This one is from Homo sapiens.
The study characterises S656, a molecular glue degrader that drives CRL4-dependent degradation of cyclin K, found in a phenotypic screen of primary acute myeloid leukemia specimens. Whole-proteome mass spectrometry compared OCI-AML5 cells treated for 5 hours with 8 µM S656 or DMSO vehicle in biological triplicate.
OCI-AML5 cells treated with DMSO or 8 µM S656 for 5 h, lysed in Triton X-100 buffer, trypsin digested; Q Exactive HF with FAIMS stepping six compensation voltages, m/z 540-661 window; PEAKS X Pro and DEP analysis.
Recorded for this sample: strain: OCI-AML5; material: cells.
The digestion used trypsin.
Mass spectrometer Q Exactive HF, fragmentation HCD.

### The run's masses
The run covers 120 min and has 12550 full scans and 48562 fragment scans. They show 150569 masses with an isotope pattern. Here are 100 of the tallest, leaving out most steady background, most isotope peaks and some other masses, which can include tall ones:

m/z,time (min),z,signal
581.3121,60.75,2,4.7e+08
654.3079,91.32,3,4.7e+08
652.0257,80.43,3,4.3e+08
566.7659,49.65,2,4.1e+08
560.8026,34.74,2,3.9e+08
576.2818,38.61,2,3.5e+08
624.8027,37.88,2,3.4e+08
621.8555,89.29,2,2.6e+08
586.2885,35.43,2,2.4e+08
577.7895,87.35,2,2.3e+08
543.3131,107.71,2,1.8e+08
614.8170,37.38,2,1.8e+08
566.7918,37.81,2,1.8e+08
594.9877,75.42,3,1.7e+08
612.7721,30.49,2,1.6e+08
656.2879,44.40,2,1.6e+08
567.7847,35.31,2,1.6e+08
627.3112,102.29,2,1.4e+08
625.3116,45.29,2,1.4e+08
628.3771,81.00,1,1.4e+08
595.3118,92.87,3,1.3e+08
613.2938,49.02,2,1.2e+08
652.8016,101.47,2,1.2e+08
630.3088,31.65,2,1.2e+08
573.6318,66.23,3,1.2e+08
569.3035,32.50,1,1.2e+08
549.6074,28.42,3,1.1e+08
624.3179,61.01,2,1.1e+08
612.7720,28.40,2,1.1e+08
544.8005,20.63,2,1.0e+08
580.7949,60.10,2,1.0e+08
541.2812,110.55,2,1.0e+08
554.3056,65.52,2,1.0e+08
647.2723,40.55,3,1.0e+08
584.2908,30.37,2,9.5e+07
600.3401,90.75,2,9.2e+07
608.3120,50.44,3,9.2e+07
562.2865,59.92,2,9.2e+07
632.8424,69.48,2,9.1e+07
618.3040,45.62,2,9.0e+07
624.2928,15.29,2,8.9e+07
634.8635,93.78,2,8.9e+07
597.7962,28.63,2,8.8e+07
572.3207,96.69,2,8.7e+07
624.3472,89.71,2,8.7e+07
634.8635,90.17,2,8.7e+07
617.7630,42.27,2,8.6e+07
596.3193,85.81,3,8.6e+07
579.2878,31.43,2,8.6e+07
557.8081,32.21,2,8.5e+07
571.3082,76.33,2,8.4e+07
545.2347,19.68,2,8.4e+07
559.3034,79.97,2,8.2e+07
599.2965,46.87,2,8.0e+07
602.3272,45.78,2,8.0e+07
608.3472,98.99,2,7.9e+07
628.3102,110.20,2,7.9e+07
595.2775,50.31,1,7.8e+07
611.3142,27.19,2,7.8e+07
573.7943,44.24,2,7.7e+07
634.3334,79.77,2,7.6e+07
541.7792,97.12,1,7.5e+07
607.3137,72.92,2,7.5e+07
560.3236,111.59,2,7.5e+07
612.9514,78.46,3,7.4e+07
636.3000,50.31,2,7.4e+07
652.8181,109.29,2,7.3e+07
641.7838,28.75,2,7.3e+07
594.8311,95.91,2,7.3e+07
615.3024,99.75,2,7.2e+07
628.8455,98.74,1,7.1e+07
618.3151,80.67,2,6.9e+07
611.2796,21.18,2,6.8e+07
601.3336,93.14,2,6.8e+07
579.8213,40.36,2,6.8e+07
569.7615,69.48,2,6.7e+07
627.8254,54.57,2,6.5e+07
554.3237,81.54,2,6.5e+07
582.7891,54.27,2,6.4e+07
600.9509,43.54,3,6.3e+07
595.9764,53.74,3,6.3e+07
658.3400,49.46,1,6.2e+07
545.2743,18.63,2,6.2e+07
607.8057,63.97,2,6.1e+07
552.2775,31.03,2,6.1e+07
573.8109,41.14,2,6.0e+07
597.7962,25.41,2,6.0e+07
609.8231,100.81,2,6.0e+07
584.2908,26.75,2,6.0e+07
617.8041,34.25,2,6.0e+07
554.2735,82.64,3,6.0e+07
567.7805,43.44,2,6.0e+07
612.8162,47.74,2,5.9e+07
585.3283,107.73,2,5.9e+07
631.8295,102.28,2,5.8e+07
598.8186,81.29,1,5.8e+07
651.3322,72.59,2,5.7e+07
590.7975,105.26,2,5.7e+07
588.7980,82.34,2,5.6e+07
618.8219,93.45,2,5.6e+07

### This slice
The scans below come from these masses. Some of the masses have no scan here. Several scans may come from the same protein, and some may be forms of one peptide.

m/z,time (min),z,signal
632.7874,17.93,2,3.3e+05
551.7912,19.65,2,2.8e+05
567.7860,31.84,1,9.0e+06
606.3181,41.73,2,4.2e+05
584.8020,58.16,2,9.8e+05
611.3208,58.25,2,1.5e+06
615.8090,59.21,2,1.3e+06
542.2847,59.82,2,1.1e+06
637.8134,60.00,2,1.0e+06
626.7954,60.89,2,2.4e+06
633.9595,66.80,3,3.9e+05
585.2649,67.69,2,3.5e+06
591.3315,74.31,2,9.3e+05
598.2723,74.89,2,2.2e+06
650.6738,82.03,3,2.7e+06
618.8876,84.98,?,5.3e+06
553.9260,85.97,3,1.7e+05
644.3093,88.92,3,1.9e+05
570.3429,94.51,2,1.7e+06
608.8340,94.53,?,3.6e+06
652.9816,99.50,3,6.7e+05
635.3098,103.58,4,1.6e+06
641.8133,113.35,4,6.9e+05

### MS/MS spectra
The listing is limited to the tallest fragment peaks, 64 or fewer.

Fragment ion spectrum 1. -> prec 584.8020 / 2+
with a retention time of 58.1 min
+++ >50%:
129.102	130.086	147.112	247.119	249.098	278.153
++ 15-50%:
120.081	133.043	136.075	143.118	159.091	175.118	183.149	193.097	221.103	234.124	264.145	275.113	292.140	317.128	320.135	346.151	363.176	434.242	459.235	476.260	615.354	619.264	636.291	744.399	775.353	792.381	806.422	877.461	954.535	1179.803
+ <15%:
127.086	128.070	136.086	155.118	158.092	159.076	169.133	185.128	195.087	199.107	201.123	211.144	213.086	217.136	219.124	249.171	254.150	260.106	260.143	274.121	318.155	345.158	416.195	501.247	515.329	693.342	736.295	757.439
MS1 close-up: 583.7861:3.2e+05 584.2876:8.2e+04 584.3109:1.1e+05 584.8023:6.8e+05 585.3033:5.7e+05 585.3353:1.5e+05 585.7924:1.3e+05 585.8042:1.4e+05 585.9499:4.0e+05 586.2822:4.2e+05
Match: (+26.02)-QHALC(+57.02)VGVMK, 70%; anything else, 30%
From: Malignant T-cell-amplified sequence 1 (MCTS1, Q9ULC4) (or a close relative), if the peptide is right
Peak identities: a1 at 127.086, y1-H2O at 129.102, y1-NH3 at 130.086, immonium C(cam) at 133.043, y1 at 147.112, int. AL at 185.128, int. C(+57.02)V at 260.106, y2-H2O at 260.143, a2 at 264.145, int. LC(+57.02) at 274.121, b2-NH3 at 275.113, y2 at 278.153, b2 at 292.140, int. C(+57.02)VG at 317.128, int. ALC(+57.02) at 345.158, b3-NH3 at 346.151, b3 at 363.176, int. C(+57.02)VGV at 416.195, y4 at 434.242, b4-NH3 at 459.235, b4 at 476.260, b5-NH3 at 619.264, b5 at 636.291, y6 at 693.342, b7-NH3 at 775.353, b7 at 792.381, y7 at 806.422, y8 at 877.461

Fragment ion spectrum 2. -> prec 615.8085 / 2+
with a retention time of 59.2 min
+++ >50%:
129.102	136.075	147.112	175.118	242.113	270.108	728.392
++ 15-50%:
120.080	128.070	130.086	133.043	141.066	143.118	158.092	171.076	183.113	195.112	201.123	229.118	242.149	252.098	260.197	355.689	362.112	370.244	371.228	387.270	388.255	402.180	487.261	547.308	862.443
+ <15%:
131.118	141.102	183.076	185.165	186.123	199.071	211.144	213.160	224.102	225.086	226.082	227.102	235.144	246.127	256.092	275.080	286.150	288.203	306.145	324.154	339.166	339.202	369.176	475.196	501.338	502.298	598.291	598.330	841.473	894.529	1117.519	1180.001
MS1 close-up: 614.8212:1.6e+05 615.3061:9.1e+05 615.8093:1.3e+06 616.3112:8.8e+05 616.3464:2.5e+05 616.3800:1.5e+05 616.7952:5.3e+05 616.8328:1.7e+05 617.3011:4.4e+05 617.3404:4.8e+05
Match: (+26.02)-ENVSNC(+57.02)IQLK, 90%
From: Malignant T-cell-amplified sequence 1 (MCTS1, Q9ULC4)
Peak identities: a1 at 128.070, y1-H2O at 129.102, y1-NH3 at 130.086, immonium C(cam) at 133.043, y1 at 147.112, a2 at 242.113, b2-H2O at 252.098, y2 at 260.197, b2 at 270.108, int. SNC(+57.02) at 362.112, b3 at 369.176, y3-H2O at 370.244, y3-NH3 at 371.228, y3 at 388.255, int. C(+57.02)IQ at 402.180, int. SNC(+57.02)I at 475.196, y4 at 501.338, y7 at 862.443

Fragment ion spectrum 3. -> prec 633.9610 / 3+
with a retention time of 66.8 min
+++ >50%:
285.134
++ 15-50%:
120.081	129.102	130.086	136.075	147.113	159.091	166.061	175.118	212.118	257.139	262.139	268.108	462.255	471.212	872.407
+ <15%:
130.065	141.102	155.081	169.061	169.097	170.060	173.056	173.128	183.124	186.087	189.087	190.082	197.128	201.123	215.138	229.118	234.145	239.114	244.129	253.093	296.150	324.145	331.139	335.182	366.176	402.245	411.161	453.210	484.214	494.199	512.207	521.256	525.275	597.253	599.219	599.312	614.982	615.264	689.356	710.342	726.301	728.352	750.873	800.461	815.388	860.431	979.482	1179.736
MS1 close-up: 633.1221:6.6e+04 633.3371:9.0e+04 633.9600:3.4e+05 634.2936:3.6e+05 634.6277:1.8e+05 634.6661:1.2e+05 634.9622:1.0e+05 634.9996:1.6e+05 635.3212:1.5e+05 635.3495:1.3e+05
Match: FHWGSLDGQGSEHTVDK, 99%
From: Carbonic anhydrase 2 (CA2, P00918)
Peak identities: immonium F at 120.081, y1-H2O at 129.102, y1-NH3 at 130.086, y1 at 147.113, immonium W at 159.091, int. DG at 173.056, int. SL-CO at 173.128, int. GQ at 186.087, int. SL at 201.123, int. LD at 229.118, int. HT at 239.114, y2-H2O at 244.129, a2 at 257.139, y2 at 262.139, b2 at 285.134, int. HW-CO at 296.150, int. HW at 324.145, int. WGS at 331.139, int. GSEH at 411.161, int. HTVD at 453.210, y4 at 462.255, b3 at 471.212, b5-H2O at 597.253, y5 at 599.312, b5 at 615.264, b6-H2O at 710.342, b6 at 728.352, y7 at 815.388, y8 at 872.407

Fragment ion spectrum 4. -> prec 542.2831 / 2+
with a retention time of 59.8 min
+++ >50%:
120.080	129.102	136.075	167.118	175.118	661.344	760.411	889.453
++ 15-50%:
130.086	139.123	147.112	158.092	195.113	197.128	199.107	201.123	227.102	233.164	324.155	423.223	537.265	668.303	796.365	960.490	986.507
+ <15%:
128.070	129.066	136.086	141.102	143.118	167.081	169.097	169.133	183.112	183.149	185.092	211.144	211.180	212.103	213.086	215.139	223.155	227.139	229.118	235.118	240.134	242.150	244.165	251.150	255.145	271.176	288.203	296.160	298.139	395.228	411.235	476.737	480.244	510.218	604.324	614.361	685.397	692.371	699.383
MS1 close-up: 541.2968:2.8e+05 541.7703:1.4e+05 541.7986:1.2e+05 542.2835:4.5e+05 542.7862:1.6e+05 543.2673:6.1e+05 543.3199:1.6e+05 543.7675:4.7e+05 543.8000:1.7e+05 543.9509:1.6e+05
Match: (+26.02)-AQHQLGEFK, 25%; PTPKDPC(+57.02)LR, 15%; anything else, 60%
The evidence is split between these peptides.
From: Nuclear pore complex protein Nup93 (NUP93, Q8N1F7), if the peptide is right
Peak identities for the first candidate: immonium F at 120.080, y1-H2O at 129.102, y1-NH3 at 130.086, y1 at 147.112, y3 at 423.223, y4 at 480.244, b5 at 604.324, b6 at 661.344, y8 at 986.507

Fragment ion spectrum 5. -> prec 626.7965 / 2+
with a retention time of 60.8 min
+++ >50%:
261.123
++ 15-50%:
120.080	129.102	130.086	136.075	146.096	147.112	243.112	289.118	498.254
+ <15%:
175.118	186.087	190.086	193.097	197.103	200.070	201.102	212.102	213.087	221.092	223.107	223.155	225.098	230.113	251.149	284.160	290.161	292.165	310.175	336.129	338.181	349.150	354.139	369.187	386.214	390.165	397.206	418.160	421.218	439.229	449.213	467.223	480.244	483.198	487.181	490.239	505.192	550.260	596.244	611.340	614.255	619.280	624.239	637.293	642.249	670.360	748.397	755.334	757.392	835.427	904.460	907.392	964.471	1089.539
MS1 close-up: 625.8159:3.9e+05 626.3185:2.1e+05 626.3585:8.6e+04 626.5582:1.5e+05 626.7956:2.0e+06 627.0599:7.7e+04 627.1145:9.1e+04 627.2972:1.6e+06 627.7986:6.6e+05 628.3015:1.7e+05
Match: (+26.02)-DFESHITSYK, 90%
From: Eukaryotic translation initiation factor 3 subunit C-like protein (EIF3CL, B5ME19) (or a close relative)
Peak identities: immonium F at 120.080, y1-H2O at 129.102, y1-NH3 at 130.086, immonium Y at 136.075, y1 at 147.112, int. SH-CO at 197.103, int. HI-CO at 223.155, int. SH at 225.098, int. HI at 251.149, a2 at 261.123, b2 at 289.118, y2-H2O at 292.165, y2 at 310.175, int. ESH-H2O at 336.129, int. SHI at 338.181, int. ESH at 354.139, a3 at 390.165, y3 at 397.206, b3 at 418.160, int. SHIT at 439.229, int. ESHI at 467.223, y4-H2O at 480.244, b4-H2O at 487.181, y4 at 498.254, b4 at 505.192, y5 at 611.340, a5 at 614.255, b5-H2O at 624.239, b5 at 642.249, y6 at 748.397, b6 at 755.334, y7 at 835.427, y8 at 964.471

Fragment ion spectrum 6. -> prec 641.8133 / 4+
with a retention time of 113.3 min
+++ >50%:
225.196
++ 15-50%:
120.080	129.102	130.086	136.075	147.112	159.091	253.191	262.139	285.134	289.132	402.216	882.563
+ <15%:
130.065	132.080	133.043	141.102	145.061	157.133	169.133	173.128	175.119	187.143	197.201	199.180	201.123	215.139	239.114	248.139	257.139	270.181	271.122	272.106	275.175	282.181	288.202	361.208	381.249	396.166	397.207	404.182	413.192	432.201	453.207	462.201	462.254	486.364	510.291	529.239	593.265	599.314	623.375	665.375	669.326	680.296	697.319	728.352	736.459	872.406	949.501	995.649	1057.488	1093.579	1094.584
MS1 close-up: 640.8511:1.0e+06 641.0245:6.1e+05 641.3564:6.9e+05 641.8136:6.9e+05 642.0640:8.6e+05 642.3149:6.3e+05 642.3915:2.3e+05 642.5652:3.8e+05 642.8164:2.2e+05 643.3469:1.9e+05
Compared with scan 3, this peptide measures about 664.36 Da heavier. The peaks in common include that scan's y1, y2, y4, y5 and y8. Shifted by that mass: that scan's b2 to 949.501 (b7 here).
Match: (+26.02)-LIQFHFHWGSLDGQGSEHTVDK, 85%; anything else, 15%
From: Carbonic anhydrase 2 (CA2, P00918)
Peak identities: immonium F at 120.080, y1-H2O at 129.102, y1-NH3 at 130.086, int. GS at 145.061, y1 at 147.112, immonium W at 159.091, int. SL-CO at 173.128, int. SL at 201.123, a2 at 225.196, int. HT at 239.114, b2 at 253.191, int. FH-CO at 257.139, y2 at 262.139, int. FH at 285.134, y3 at 361.208, b3 at 381.249, int. QFH at 413.192, int. FHF at 432.201, int. HTVD at 453.207, y4 at 462.254, y5 at 599.314, b5 at 665.375, y6 at 728.352, y8 at 872.406, b7 at 949.501, y10 at 1057.488

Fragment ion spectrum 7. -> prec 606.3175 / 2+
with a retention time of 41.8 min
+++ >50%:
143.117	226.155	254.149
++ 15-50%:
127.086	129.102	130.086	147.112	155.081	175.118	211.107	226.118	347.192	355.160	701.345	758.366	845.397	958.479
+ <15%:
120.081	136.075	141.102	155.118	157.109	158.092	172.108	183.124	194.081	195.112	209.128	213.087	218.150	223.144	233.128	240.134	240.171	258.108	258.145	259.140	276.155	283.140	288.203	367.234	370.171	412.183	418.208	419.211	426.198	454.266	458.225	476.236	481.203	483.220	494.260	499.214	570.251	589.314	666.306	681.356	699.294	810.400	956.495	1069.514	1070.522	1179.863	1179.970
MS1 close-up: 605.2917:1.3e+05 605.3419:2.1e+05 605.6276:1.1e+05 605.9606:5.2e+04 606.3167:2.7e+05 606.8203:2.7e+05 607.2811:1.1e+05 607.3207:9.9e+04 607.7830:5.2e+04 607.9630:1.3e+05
Match: (+26.02)-VQLSGPQEAEK, 90%
From: COP9 signalosome complex subunit 3 (COPS3, Q9UNS2)
Peak identities: y1-H2O at 129.102, y1-NH3 at 130.086, y1 at 147.112, a2 at 226.155, b2 at 254.149, y2-H2O at 258.145, y2 at 276.155, int. GPQ at 283.140, y3 at 347.192, int. PQE at 355.160, b3 at 367.234, int. SGPQ at 370.171, int. GPQE at 412.183, int. PQEA at 426.198, b4 at 454.266, y4-H2O at 458.225, y4 at 476.236, b5-NH3 at 494.260, y6 at 701.345, y7 at 758.366, y8 at 845.397, y9 at 958.479, y10-NH3 at 1069.514, y10-NH3 isotope at 1070.522

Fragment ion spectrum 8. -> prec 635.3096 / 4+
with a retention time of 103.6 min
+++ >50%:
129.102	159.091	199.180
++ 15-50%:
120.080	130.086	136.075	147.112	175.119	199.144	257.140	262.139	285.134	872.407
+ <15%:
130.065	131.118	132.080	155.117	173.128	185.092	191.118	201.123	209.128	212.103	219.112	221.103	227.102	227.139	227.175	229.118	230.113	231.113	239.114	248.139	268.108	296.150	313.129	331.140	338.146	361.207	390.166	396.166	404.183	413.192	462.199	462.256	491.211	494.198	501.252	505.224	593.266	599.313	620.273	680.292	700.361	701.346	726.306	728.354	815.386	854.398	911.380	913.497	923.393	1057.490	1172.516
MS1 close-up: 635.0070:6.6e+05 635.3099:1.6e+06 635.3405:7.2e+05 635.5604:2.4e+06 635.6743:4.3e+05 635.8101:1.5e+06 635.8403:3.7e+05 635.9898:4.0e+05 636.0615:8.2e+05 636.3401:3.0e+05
Against scan 6, this peptide measures about 26.01 Da lighter. The peaks in common include scan 6's y1, y2, y3, y4, y5, y6, y8 and y10. Moved by the same mass: that scan's b2 to 227.175.
Match: LIQFHFHWGSLDGQGSEHTVDK, 99%
From: Carbonic anhydrase 2 (CA2, P00918)
Peak identities: immonium F at 120.080, y1-H2O at 129.102, y1-NH3 at 130.086, y1 at 147.112, immonium W at 159.091, int. SL-CO at 173.128, a2 at 199.180, int. SL at 201.123, int. HT-H2O at 221.103, b2 at 227.175, int. LD at 229.118, int. HT at 239.114, int. FH-CO at 257.140, y2 at 262.139, int. FH at 285.134, int. WGS-H2O at 313.129, int. WGS at 331.140, y3 at 361.207, int. QFH at 413.192, y4 at 462.256, y5 at 599.313, y6 at 728.354, y7 at 815.386, y8-H2O at 854.398, y8 at 872.407, y10 at 1057.490, y11 at 1172.516

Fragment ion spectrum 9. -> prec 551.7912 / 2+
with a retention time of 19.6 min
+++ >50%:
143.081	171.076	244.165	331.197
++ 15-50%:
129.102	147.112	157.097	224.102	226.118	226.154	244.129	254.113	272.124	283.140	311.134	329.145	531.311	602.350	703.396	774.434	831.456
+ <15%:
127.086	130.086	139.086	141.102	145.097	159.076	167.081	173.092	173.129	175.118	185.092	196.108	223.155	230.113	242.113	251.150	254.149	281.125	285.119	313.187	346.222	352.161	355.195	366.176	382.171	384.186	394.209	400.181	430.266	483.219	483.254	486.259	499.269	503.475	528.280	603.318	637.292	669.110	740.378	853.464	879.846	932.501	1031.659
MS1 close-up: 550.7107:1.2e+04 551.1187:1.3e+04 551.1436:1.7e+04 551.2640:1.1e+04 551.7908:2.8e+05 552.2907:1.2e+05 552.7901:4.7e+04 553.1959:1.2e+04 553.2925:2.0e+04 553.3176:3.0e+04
Match: (+26.02)-SGTGATATVSPK, 85%; anything else, 15%
From: Actin-histidine N-methyltransferase (SETD3, Q86TU7)
Peak identities: y1-H2O at 129.102, y1-NH3 at 130.086, a2 at 143.081, int. AT-CO at 145.097, y1 at 147.112, int. SP-CO at 157.097, int. GT at 159.076, int. SP-H2O at 167.081, b2 at 171.076, int. AT at 173.092, int. SP at 185.092, y2-H2O at 226.154, int. TGA at 230.113, a3 at 244.129, y2 at 244.165, b3-H2O at 254.113, b3 at 272.124, b4-H2O at 311.134, y3-H2O at 313.187, b4 at 329.145, y3 at 331.197, b5-H2O at 382.171, b5 at 400.181, y4 at 430.266, b6-H2O at 483.219, y11-H2O++ at 486.259, y5 at 531.311, y6 at 602.350, y7 at 703.396, y8 at 774.434, y9 at 831.456, y10 at 932.501

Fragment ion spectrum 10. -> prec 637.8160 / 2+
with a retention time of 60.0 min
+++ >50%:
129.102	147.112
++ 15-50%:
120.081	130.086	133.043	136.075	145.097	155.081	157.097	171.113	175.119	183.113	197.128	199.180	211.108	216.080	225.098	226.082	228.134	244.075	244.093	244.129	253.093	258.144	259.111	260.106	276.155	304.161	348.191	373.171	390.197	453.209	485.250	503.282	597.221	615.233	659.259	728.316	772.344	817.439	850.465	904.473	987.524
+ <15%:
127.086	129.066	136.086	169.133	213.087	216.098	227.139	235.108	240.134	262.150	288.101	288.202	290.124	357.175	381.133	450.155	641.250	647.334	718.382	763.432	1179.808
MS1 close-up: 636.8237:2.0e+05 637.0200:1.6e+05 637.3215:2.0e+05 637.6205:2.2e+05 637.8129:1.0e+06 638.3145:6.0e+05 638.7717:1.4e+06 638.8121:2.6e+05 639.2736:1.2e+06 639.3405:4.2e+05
Match: (+26.02)-TC(+57.02)HSFIINEK, 90%
From: Eukaryotic translation initiation factor 3 subunit C-like protein (EIF3CL, B5ME19) (or a close relative)
Peak identities: immonium F at 120.081, y1-H2O at 129.102, y1-NH3 at 130.086, immonium C(cam) at 133.043, y1 at 147.112, y2-H2O at 258.144, a2 at 260.106, y2 at 276.155, b2 at 288.101, int. SFI at 348.191, int. INE at 357.175, y3-NH3 at 373.171, y3 at 390.197, int. HSFI at 485.250, y4 at 503.282, b5-H2O at 641.250, b5 at 659.259, y6 at 763.432, b6 at 772.344, y7 at 850.465, y8 at 987.524

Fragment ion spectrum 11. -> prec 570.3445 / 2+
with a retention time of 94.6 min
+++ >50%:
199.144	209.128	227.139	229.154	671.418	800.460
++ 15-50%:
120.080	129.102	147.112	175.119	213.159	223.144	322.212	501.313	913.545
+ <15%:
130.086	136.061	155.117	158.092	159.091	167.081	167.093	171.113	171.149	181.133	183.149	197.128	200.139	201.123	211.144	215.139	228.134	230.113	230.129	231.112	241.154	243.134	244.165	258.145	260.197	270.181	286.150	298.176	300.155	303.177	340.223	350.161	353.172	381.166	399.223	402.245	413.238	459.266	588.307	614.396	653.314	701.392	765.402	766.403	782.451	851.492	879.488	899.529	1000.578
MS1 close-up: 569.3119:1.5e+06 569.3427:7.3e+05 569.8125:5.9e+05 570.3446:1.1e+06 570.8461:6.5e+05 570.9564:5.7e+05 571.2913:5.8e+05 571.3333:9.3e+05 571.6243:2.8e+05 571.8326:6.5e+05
Match: (+26.02)-LSLEGIVVQR, 85%; anything else, 15%
From: General transcription factor IIF subunit 2 (GTF2F2, P13984)
Peak identities: y1-NH3 at 158.092, int. GI at 171.113, y1 at 175.119, a2 at 199.144, int. VQ-CO at 200.139, int. SL at 201.123, b2-H2O at 209.128, int. IV at 213.159, int. LE-CO at 215.139, b2 at 227.139, int. VQ at 228.134, int. LE at 243.134, int. GIV at 270.181, y2-NH3 at 286.150, int. LEG at 300.155, y2 at 303.177, b3-H2O at 322.212, b3 at 340.223, int. EGIV at 399.223, y3 at 402.245, int. LEGI at 413.238, y4 at 501.313, y5 at 614.396, y6 at 671.418, y7-H2O at 782.451, y7 at 800.460, y8 at 913.545, y9 at 1000.578

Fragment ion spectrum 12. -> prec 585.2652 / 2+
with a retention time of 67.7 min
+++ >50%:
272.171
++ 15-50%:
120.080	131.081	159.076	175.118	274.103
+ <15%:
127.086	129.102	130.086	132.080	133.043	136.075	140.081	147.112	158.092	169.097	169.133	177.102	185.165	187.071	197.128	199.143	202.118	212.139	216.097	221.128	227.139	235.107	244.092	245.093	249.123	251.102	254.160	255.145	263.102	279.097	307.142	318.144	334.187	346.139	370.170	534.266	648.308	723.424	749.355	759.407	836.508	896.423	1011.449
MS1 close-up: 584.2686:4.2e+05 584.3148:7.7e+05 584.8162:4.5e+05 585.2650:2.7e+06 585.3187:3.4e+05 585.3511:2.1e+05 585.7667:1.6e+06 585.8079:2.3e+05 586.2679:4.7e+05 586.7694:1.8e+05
Match: SADFTNFDPR, 99%
From: Carbonic anhydrase 2 (CA2, P00918)
Peak identities: immonium F at 120.080, a2 at 131.081, y1-NH3 at 158.092, b2 at 159.076, y1 at 175.118, int. AD at 187.071, int. TN at 216.097, int. FT-CO at 221.128, int. DF-CO at 235.107, int. FT at 249.123, y2-H2O at 254.160, y2-NH3 at 255.145, int. DF at 263.102, y2 at 272.171, b3 at 274.103, y3-NH3 at 370.170, y4 at 534.266, y5 at 648.308, y6 at 749.355, y7 at 896.423, y8 at 1011.449

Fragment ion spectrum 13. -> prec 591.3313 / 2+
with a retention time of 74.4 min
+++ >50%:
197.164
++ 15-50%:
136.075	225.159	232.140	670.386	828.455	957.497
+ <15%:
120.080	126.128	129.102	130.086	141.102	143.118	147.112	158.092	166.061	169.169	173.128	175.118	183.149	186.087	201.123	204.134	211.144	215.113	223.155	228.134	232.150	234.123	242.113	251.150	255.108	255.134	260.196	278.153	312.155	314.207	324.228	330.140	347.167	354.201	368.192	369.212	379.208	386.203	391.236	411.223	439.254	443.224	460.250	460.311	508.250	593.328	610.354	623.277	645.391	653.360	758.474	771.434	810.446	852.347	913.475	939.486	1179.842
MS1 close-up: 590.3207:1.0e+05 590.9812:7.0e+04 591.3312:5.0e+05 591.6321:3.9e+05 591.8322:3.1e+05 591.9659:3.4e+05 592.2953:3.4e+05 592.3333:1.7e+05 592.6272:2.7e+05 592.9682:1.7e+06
Match: (+26.02)-VVEGTPLIDGR, 80%; anything else, 20%
From: Delta(14)-sterol reductase LBR (LBR, Q14739), if the peptide is right
Peak identities: y1-NH3 at 158.092, y1 at 175.118, int. PL-CO at 183.149, a2 at 197.164, int. PL at 211.144, y2-NH3 at 215.113, b2 at 225.159, y2 at 232.140, int. PLI at 324.228, y3-NH3 at 330.140, y3 at 347.167, b3 at 354.201, int. GTPL at 369.212, b4 at 411.223, int. PLID at 439.254, y4-NH3 at 443.224, y4 at 460.250, y6-NH3 at 653.360, y6 at 670.386, y7 at 771.434, y8-H2O at 810.446, y8 at 828.455, y9-H2O at 939.486, y9 at 957.497

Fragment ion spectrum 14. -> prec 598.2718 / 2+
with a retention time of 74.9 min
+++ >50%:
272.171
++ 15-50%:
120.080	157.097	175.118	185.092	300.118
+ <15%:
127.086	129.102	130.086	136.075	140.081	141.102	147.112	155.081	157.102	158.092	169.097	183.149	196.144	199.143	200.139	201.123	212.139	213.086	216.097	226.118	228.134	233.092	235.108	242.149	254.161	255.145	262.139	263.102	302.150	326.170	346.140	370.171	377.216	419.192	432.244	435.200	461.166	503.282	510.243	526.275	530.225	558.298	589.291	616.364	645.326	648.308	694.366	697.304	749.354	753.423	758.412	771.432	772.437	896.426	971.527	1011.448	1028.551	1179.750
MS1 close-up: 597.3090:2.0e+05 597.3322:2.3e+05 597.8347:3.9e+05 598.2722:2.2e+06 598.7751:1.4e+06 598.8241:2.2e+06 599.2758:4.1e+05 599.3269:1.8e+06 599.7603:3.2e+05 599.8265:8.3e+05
Compared with scan 12, this peptide measures about 26.01 Da heavier. Shared peaks include scan 12's y1, y2, y5, y6, y7 and y8. Moved by the same mass: that scan's b2 to 185.092, b3 to 300.118.
Match: (+26.02)-SADFTNFDPR, 85%; anything else, 15%
From: Carbonic anhydrase 2 (CA2, P00918)
Peak identities: immonium F at 120.080, a2 at 157.097, y1-NH3 at 158.092, y1 at 175.118, b2 at 185.092, int. DP at 213.086, int. TN at 216.097, int. DF-CO at 235.108, y2-H2O at 254.161, y2-NH3 at 255.145, int. DF at 263.102, y2 at 272.171, b3 at 300.118, y3-NH3 at 370.171, b5-H2O at 530.225, y5 at 648.308, y6 at 749.354, y7 at 896.426, y8 at 1011.448

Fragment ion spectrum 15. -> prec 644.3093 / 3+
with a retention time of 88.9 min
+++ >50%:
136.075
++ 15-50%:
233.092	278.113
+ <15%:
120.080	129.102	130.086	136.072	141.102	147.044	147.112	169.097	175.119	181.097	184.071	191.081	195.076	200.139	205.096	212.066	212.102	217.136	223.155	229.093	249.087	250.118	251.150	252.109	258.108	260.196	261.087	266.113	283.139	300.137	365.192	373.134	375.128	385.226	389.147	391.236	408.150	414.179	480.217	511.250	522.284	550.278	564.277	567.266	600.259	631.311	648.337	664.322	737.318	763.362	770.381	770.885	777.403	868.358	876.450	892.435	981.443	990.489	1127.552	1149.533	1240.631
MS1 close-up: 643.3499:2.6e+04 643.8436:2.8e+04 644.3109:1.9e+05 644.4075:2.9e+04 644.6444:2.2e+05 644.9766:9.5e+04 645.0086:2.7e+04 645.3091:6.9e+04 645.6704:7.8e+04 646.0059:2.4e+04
Match: YNNPAMLHNIDQEMLK, 99%
From: COP9 signalosome complex subunit 3 (COPS3, Q9UNS2)
Peak identities: y1-H2O at 129.102, y1-NH3 at 130.086, immonium Y at 136.075, int. PA-CO at 141.102, y1 at 147.112, int. PA at 169.097, int. NP at 212.102, int. LH-CO at 223.155, int. NN at 229.093, a2 at 250.118, int. LH at 251.150, int. HN at 252.109, int. QE at 258.108, y2 at 260.196, b2-NH3 at 261.087, b2 at 278.113, int. NPA at 283.139, int. PAM at 300.137, int. LHN at 365.192, int. DQE at 373.134, b3-NH3 at 375.128, int. QEM at 389.147, y3 at 391.236, int. NPAM at 414.179, int. HNID at 480.217, int. PAMLH at 550.278, y9++ at 564.277, y5-NH3 at 631.311, y5 at 648.337, int. PAMLHN at 664.322, y6 at 763.362, y13++ at 770.381, y13++ isotope at 770.885, y7 at 876.450, y8 at 990.489, y9 at 1127.552, y10 at 1240.631

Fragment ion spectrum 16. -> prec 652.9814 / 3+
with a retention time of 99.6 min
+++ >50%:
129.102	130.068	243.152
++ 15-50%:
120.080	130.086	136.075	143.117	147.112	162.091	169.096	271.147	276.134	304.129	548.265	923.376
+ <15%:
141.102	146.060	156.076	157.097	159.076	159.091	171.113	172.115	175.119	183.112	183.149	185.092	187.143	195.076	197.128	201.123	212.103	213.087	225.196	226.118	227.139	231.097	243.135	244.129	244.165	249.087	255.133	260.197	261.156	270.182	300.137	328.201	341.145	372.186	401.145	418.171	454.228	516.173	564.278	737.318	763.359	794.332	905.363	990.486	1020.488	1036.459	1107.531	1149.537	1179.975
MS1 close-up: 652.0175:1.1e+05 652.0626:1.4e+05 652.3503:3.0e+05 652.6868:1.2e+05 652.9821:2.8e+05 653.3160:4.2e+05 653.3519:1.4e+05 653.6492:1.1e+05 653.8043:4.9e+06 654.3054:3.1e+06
Match: (+26.02)-YNNPAMLHNIDQEMLK, 35%; anything else, 65%
From: COP9 signalosome complex subunit 3 (COPS3, Q9UNS2), if the peptide is right
Peak identities: y1-H2O at 129.102, y1-NH3 at 130.086, immonium Y at 136.075, y1 at 147.112, a1 at 162.091, y2 at 260.197, a2 at 276.134, int. PAM at 300.137, b2 at 304.129, b3-NH3 at 401.145, b3 at 418.171, y9++ at 564.278, y6 at 763.359, y8 at 990.486

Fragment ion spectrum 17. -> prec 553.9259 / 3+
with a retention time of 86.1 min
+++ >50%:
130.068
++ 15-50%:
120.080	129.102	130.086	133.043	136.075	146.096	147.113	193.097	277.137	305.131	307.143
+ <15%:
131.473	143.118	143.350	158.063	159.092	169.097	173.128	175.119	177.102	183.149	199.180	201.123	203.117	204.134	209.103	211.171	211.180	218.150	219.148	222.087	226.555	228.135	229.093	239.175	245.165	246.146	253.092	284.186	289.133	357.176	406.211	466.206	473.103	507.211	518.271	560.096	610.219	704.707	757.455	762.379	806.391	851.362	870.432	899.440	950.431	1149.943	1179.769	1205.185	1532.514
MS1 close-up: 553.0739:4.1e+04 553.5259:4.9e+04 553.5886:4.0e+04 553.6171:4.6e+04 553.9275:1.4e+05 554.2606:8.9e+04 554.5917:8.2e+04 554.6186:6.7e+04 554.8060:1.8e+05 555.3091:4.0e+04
Match: (+26.02)-MFVNNEHDLQVC(+57.02)K, 85%; anything else, 15%
From: AP2-associated protein kinase 1 (AAK1, Q2M2I8)
Peak identities: immonium F at 120.080, y1-H2O at 129.102, a1 at 130.068, y1-NH3 at 130.086, immonium C(cam) at 133.043, y1 at 147.113, b1 at 158.063, int. QV at 228.135, int. NN at 229.093, int. HD at 253.092, a2 at 277.137, y2-H2O at 289.133, b2 at 305.131, y2 at 307.143, int. DLQ at 357.176, y3 at 406.211, b8++ at 507.211, y6 at 762.379, y7 at 899.440

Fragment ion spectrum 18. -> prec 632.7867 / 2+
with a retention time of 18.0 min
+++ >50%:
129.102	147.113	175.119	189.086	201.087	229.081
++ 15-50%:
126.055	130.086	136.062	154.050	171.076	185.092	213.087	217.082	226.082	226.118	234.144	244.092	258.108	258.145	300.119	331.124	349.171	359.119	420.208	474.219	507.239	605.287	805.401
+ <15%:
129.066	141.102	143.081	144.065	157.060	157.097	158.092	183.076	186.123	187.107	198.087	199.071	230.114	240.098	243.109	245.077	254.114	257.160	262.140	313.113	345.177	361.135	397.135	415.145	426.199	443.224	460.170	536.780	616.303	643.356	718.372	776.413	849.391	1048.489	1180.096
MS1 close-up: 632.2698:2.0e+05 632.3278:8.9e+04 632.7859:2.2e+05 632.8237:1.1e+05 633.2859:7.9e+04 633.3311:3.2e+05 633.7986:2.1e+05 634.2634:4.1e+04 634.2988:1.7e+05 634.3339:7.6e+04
Match: SENESLNQESK, 99%
From: Actin-histidine N-methyltransferase (SETD3, Q86TU7)
Peak identities: y1-H2O at 129.102, y1-NH3 at 130.086, y1 at 147.113, a2 at 189.086, b2-H2O at 199.071, b2 at 217.082, y2 at 234.144, b3-H2O at 313.113, b3 at 331.124, y3-H2O at 345.177, int. SLNQ at 443.224, b4 at 460.170, y4-NH3 at 474.219, y5 at 605.287, y6 at 718.372, y7 at 805.401, y9 at 1048.489

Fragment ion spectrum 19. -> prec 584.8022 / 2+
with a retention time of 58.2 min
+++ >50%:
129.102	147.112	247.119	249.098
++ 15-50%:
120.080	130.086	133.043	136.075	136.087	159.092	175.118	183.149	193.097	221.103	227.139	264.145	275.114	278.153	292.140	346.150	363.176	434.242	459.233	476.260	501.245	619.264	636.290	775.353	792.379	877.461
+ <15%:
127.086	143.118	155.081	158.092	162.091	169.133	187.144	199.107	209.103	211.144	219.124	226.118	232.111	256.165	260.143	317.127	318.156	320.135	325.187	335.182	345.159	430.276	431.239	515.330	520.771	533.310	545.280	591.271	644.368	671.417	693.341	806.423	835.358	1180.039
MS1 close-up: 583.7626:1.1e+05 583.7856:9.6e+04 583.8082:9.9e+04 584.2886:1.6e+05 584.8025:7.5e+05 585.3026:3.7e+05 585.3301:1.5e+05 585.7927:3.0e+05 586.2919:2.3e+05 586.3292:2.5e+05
Match: (+26.02)-QHALC(+57.02)VGVMK, 55%; anything else, 45%
From: Malignant T-cell-amplified sequence 1 (MCTS1, Q9ULC4) (or a close relative), if the peptide is right
Peak identities: a1 at 127.086, y1-H2O at 129.102, y1-NH3 at 130.086, immonium C(cam) at 133.043, y1 at 147.112, b1 at 155.081, int. HA at 209.103, int. VGV at 256.165, y2-H2O at 260.143, a2 at 264.145, b2-NH3 at 275.114, y2 at 278.153, b2 at 292.140, int. C(+57.02)VG at 317.127, a3 at 335.182, int. ALC(+57.02) at 345.159, b3-NH3 at 346.150, b3 at 363.176, y4 at 434.242, b4-NH3 at 459.233, b4 at 476.260, y5 at 533.310, b5-NH3 at 619.264, b5 at 636.290, y6 at 693.341, b7-NH3 at 775.353, b7 at 792.379, y7 at 806.423, y8 at 877.461

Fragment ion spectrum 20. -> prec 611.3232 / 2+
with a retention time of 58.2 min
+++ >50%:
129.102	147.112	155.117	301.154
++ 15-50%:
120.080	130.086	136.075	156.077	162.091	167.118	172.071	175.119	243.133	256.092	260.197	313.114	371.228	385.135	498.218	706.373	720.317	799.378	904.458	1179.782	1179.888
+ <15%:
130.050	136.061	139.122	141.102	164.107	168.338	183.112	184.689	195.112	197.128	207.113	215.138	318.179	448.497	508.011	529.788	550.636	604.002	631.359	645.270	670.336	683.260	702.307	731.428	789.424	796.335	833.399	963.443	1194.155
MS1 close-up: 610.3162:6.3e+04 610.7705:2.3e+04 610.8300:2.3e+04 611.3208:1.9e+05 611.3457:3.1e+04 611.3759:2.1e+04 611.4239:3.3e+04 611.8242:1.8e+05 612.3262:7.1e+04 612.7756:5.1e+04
Match: (+26.02)-YKDGTELELK, 90%
From: Delta(14)-sterol reductase LBR (LBR, Q14739)
Peak identities: y1-H2O at 129.102, y1-NH3 at 130.086, immonium Y at 136.075, y1 at 147.112, a1 at 162.091, y2 at 260.197, b2-NH3 at 301.154, b2 at 318.179, y3-H2O at 371.228, y5 at 631.359, b6-H2O at 702.307, b6 at 720.317, y7 at 789.424, b7 at 833.399, y8 at 904.458

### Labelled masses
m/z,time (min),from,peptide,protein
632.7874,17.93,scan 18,SENESLNQESK,SETD3
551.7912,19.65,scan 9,(+26.02)-SGTGATATVSPK,SETD3
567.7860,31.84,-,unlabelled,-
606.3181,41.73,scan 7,(+26.02)-VQLSGPQEAEK,COPS3
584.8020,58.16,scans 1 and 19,(+26.02)-QHALC(+57.02)VGVMK (uncertain),"MCTS1 (or a close relative), if the peptide is right"
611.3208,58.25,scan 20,(+26.02)-YKDGTELELK,LBR
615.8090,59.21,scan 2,(+26.02)-ENVSNC(+57.02)IQLK,MCTS1
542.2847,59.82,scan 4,(+26.02)-AQHQLGEFK (only a guess),"NUP93, if the peptide is right"
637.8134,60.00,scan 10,(+26.02)-TC(+57.02)HSFIINEK,EIF3CL (or a close relative)
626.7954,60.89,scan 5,(+26.02)-DFESHITSYK,EIF3CL (or a close relative)
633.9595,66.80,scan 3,FHWGSLDGQGSEHTVDK,CA2
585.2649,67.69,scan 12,SADFTNFDPR,CA2
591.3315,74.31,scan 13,(+26.02)-VVEGTPLIDGR (uncertain),"LBR, if the peptide is right"
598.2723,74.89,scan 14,(+26.02)-SADFTNFDPR,CA2
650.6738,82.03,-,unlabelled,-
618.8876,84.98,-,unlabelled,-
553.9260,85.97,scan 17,(+26.02)-MFVNNEHDLQVC(+57.02)K,AAK1
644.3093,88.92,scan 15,YNNPAMLHNIDQEMLK,COPS3
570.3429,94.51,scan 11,(+26.02)-LSLEGIVVQR,GTF2F2
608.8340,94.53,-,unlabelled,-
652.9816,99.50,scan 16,(+26.02)-YNNPAMLHNIDQEMLK (only a guess),"COPS3, if the peptide is right"
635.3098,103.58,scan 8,LIQFHFHWGSLDGQGSEHTVDK,CA2
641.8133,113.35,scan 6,(+26.02)-LIQFHFHWGSLDGQGSEHTVDK,CA2

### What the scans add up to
- Scans 3, 6, 8, 12 and 14: 3 peptides of Carbonic anhydrase 2 (CA2, P00918). These scans cover residues 90-111 and 172-181 of its 260 residues.
- Scans 5 and 10: 2 peptides of Eukaryotic translation initiation factor 3 subunit C-like protein (EIF3CL, B5ME19). These scans cover residues 151-160 and 752-761 of its 914 residues. Each could also come from a close relative.
- Scans 7 and 15: 2 peptides of COP9 signalosome complex subunit 3 (COPS3, Q9UNS2). These scans cover residues 326-336 and 367-382 of its 423 residues. Scan 16 may belong here too.
- Scans 9 and 18: 2 peptides of Actin-histidine N-methyltransferase (SETD3, Q86TU7). These scans cover residues 12-23 and 565-575 of its 594 residues.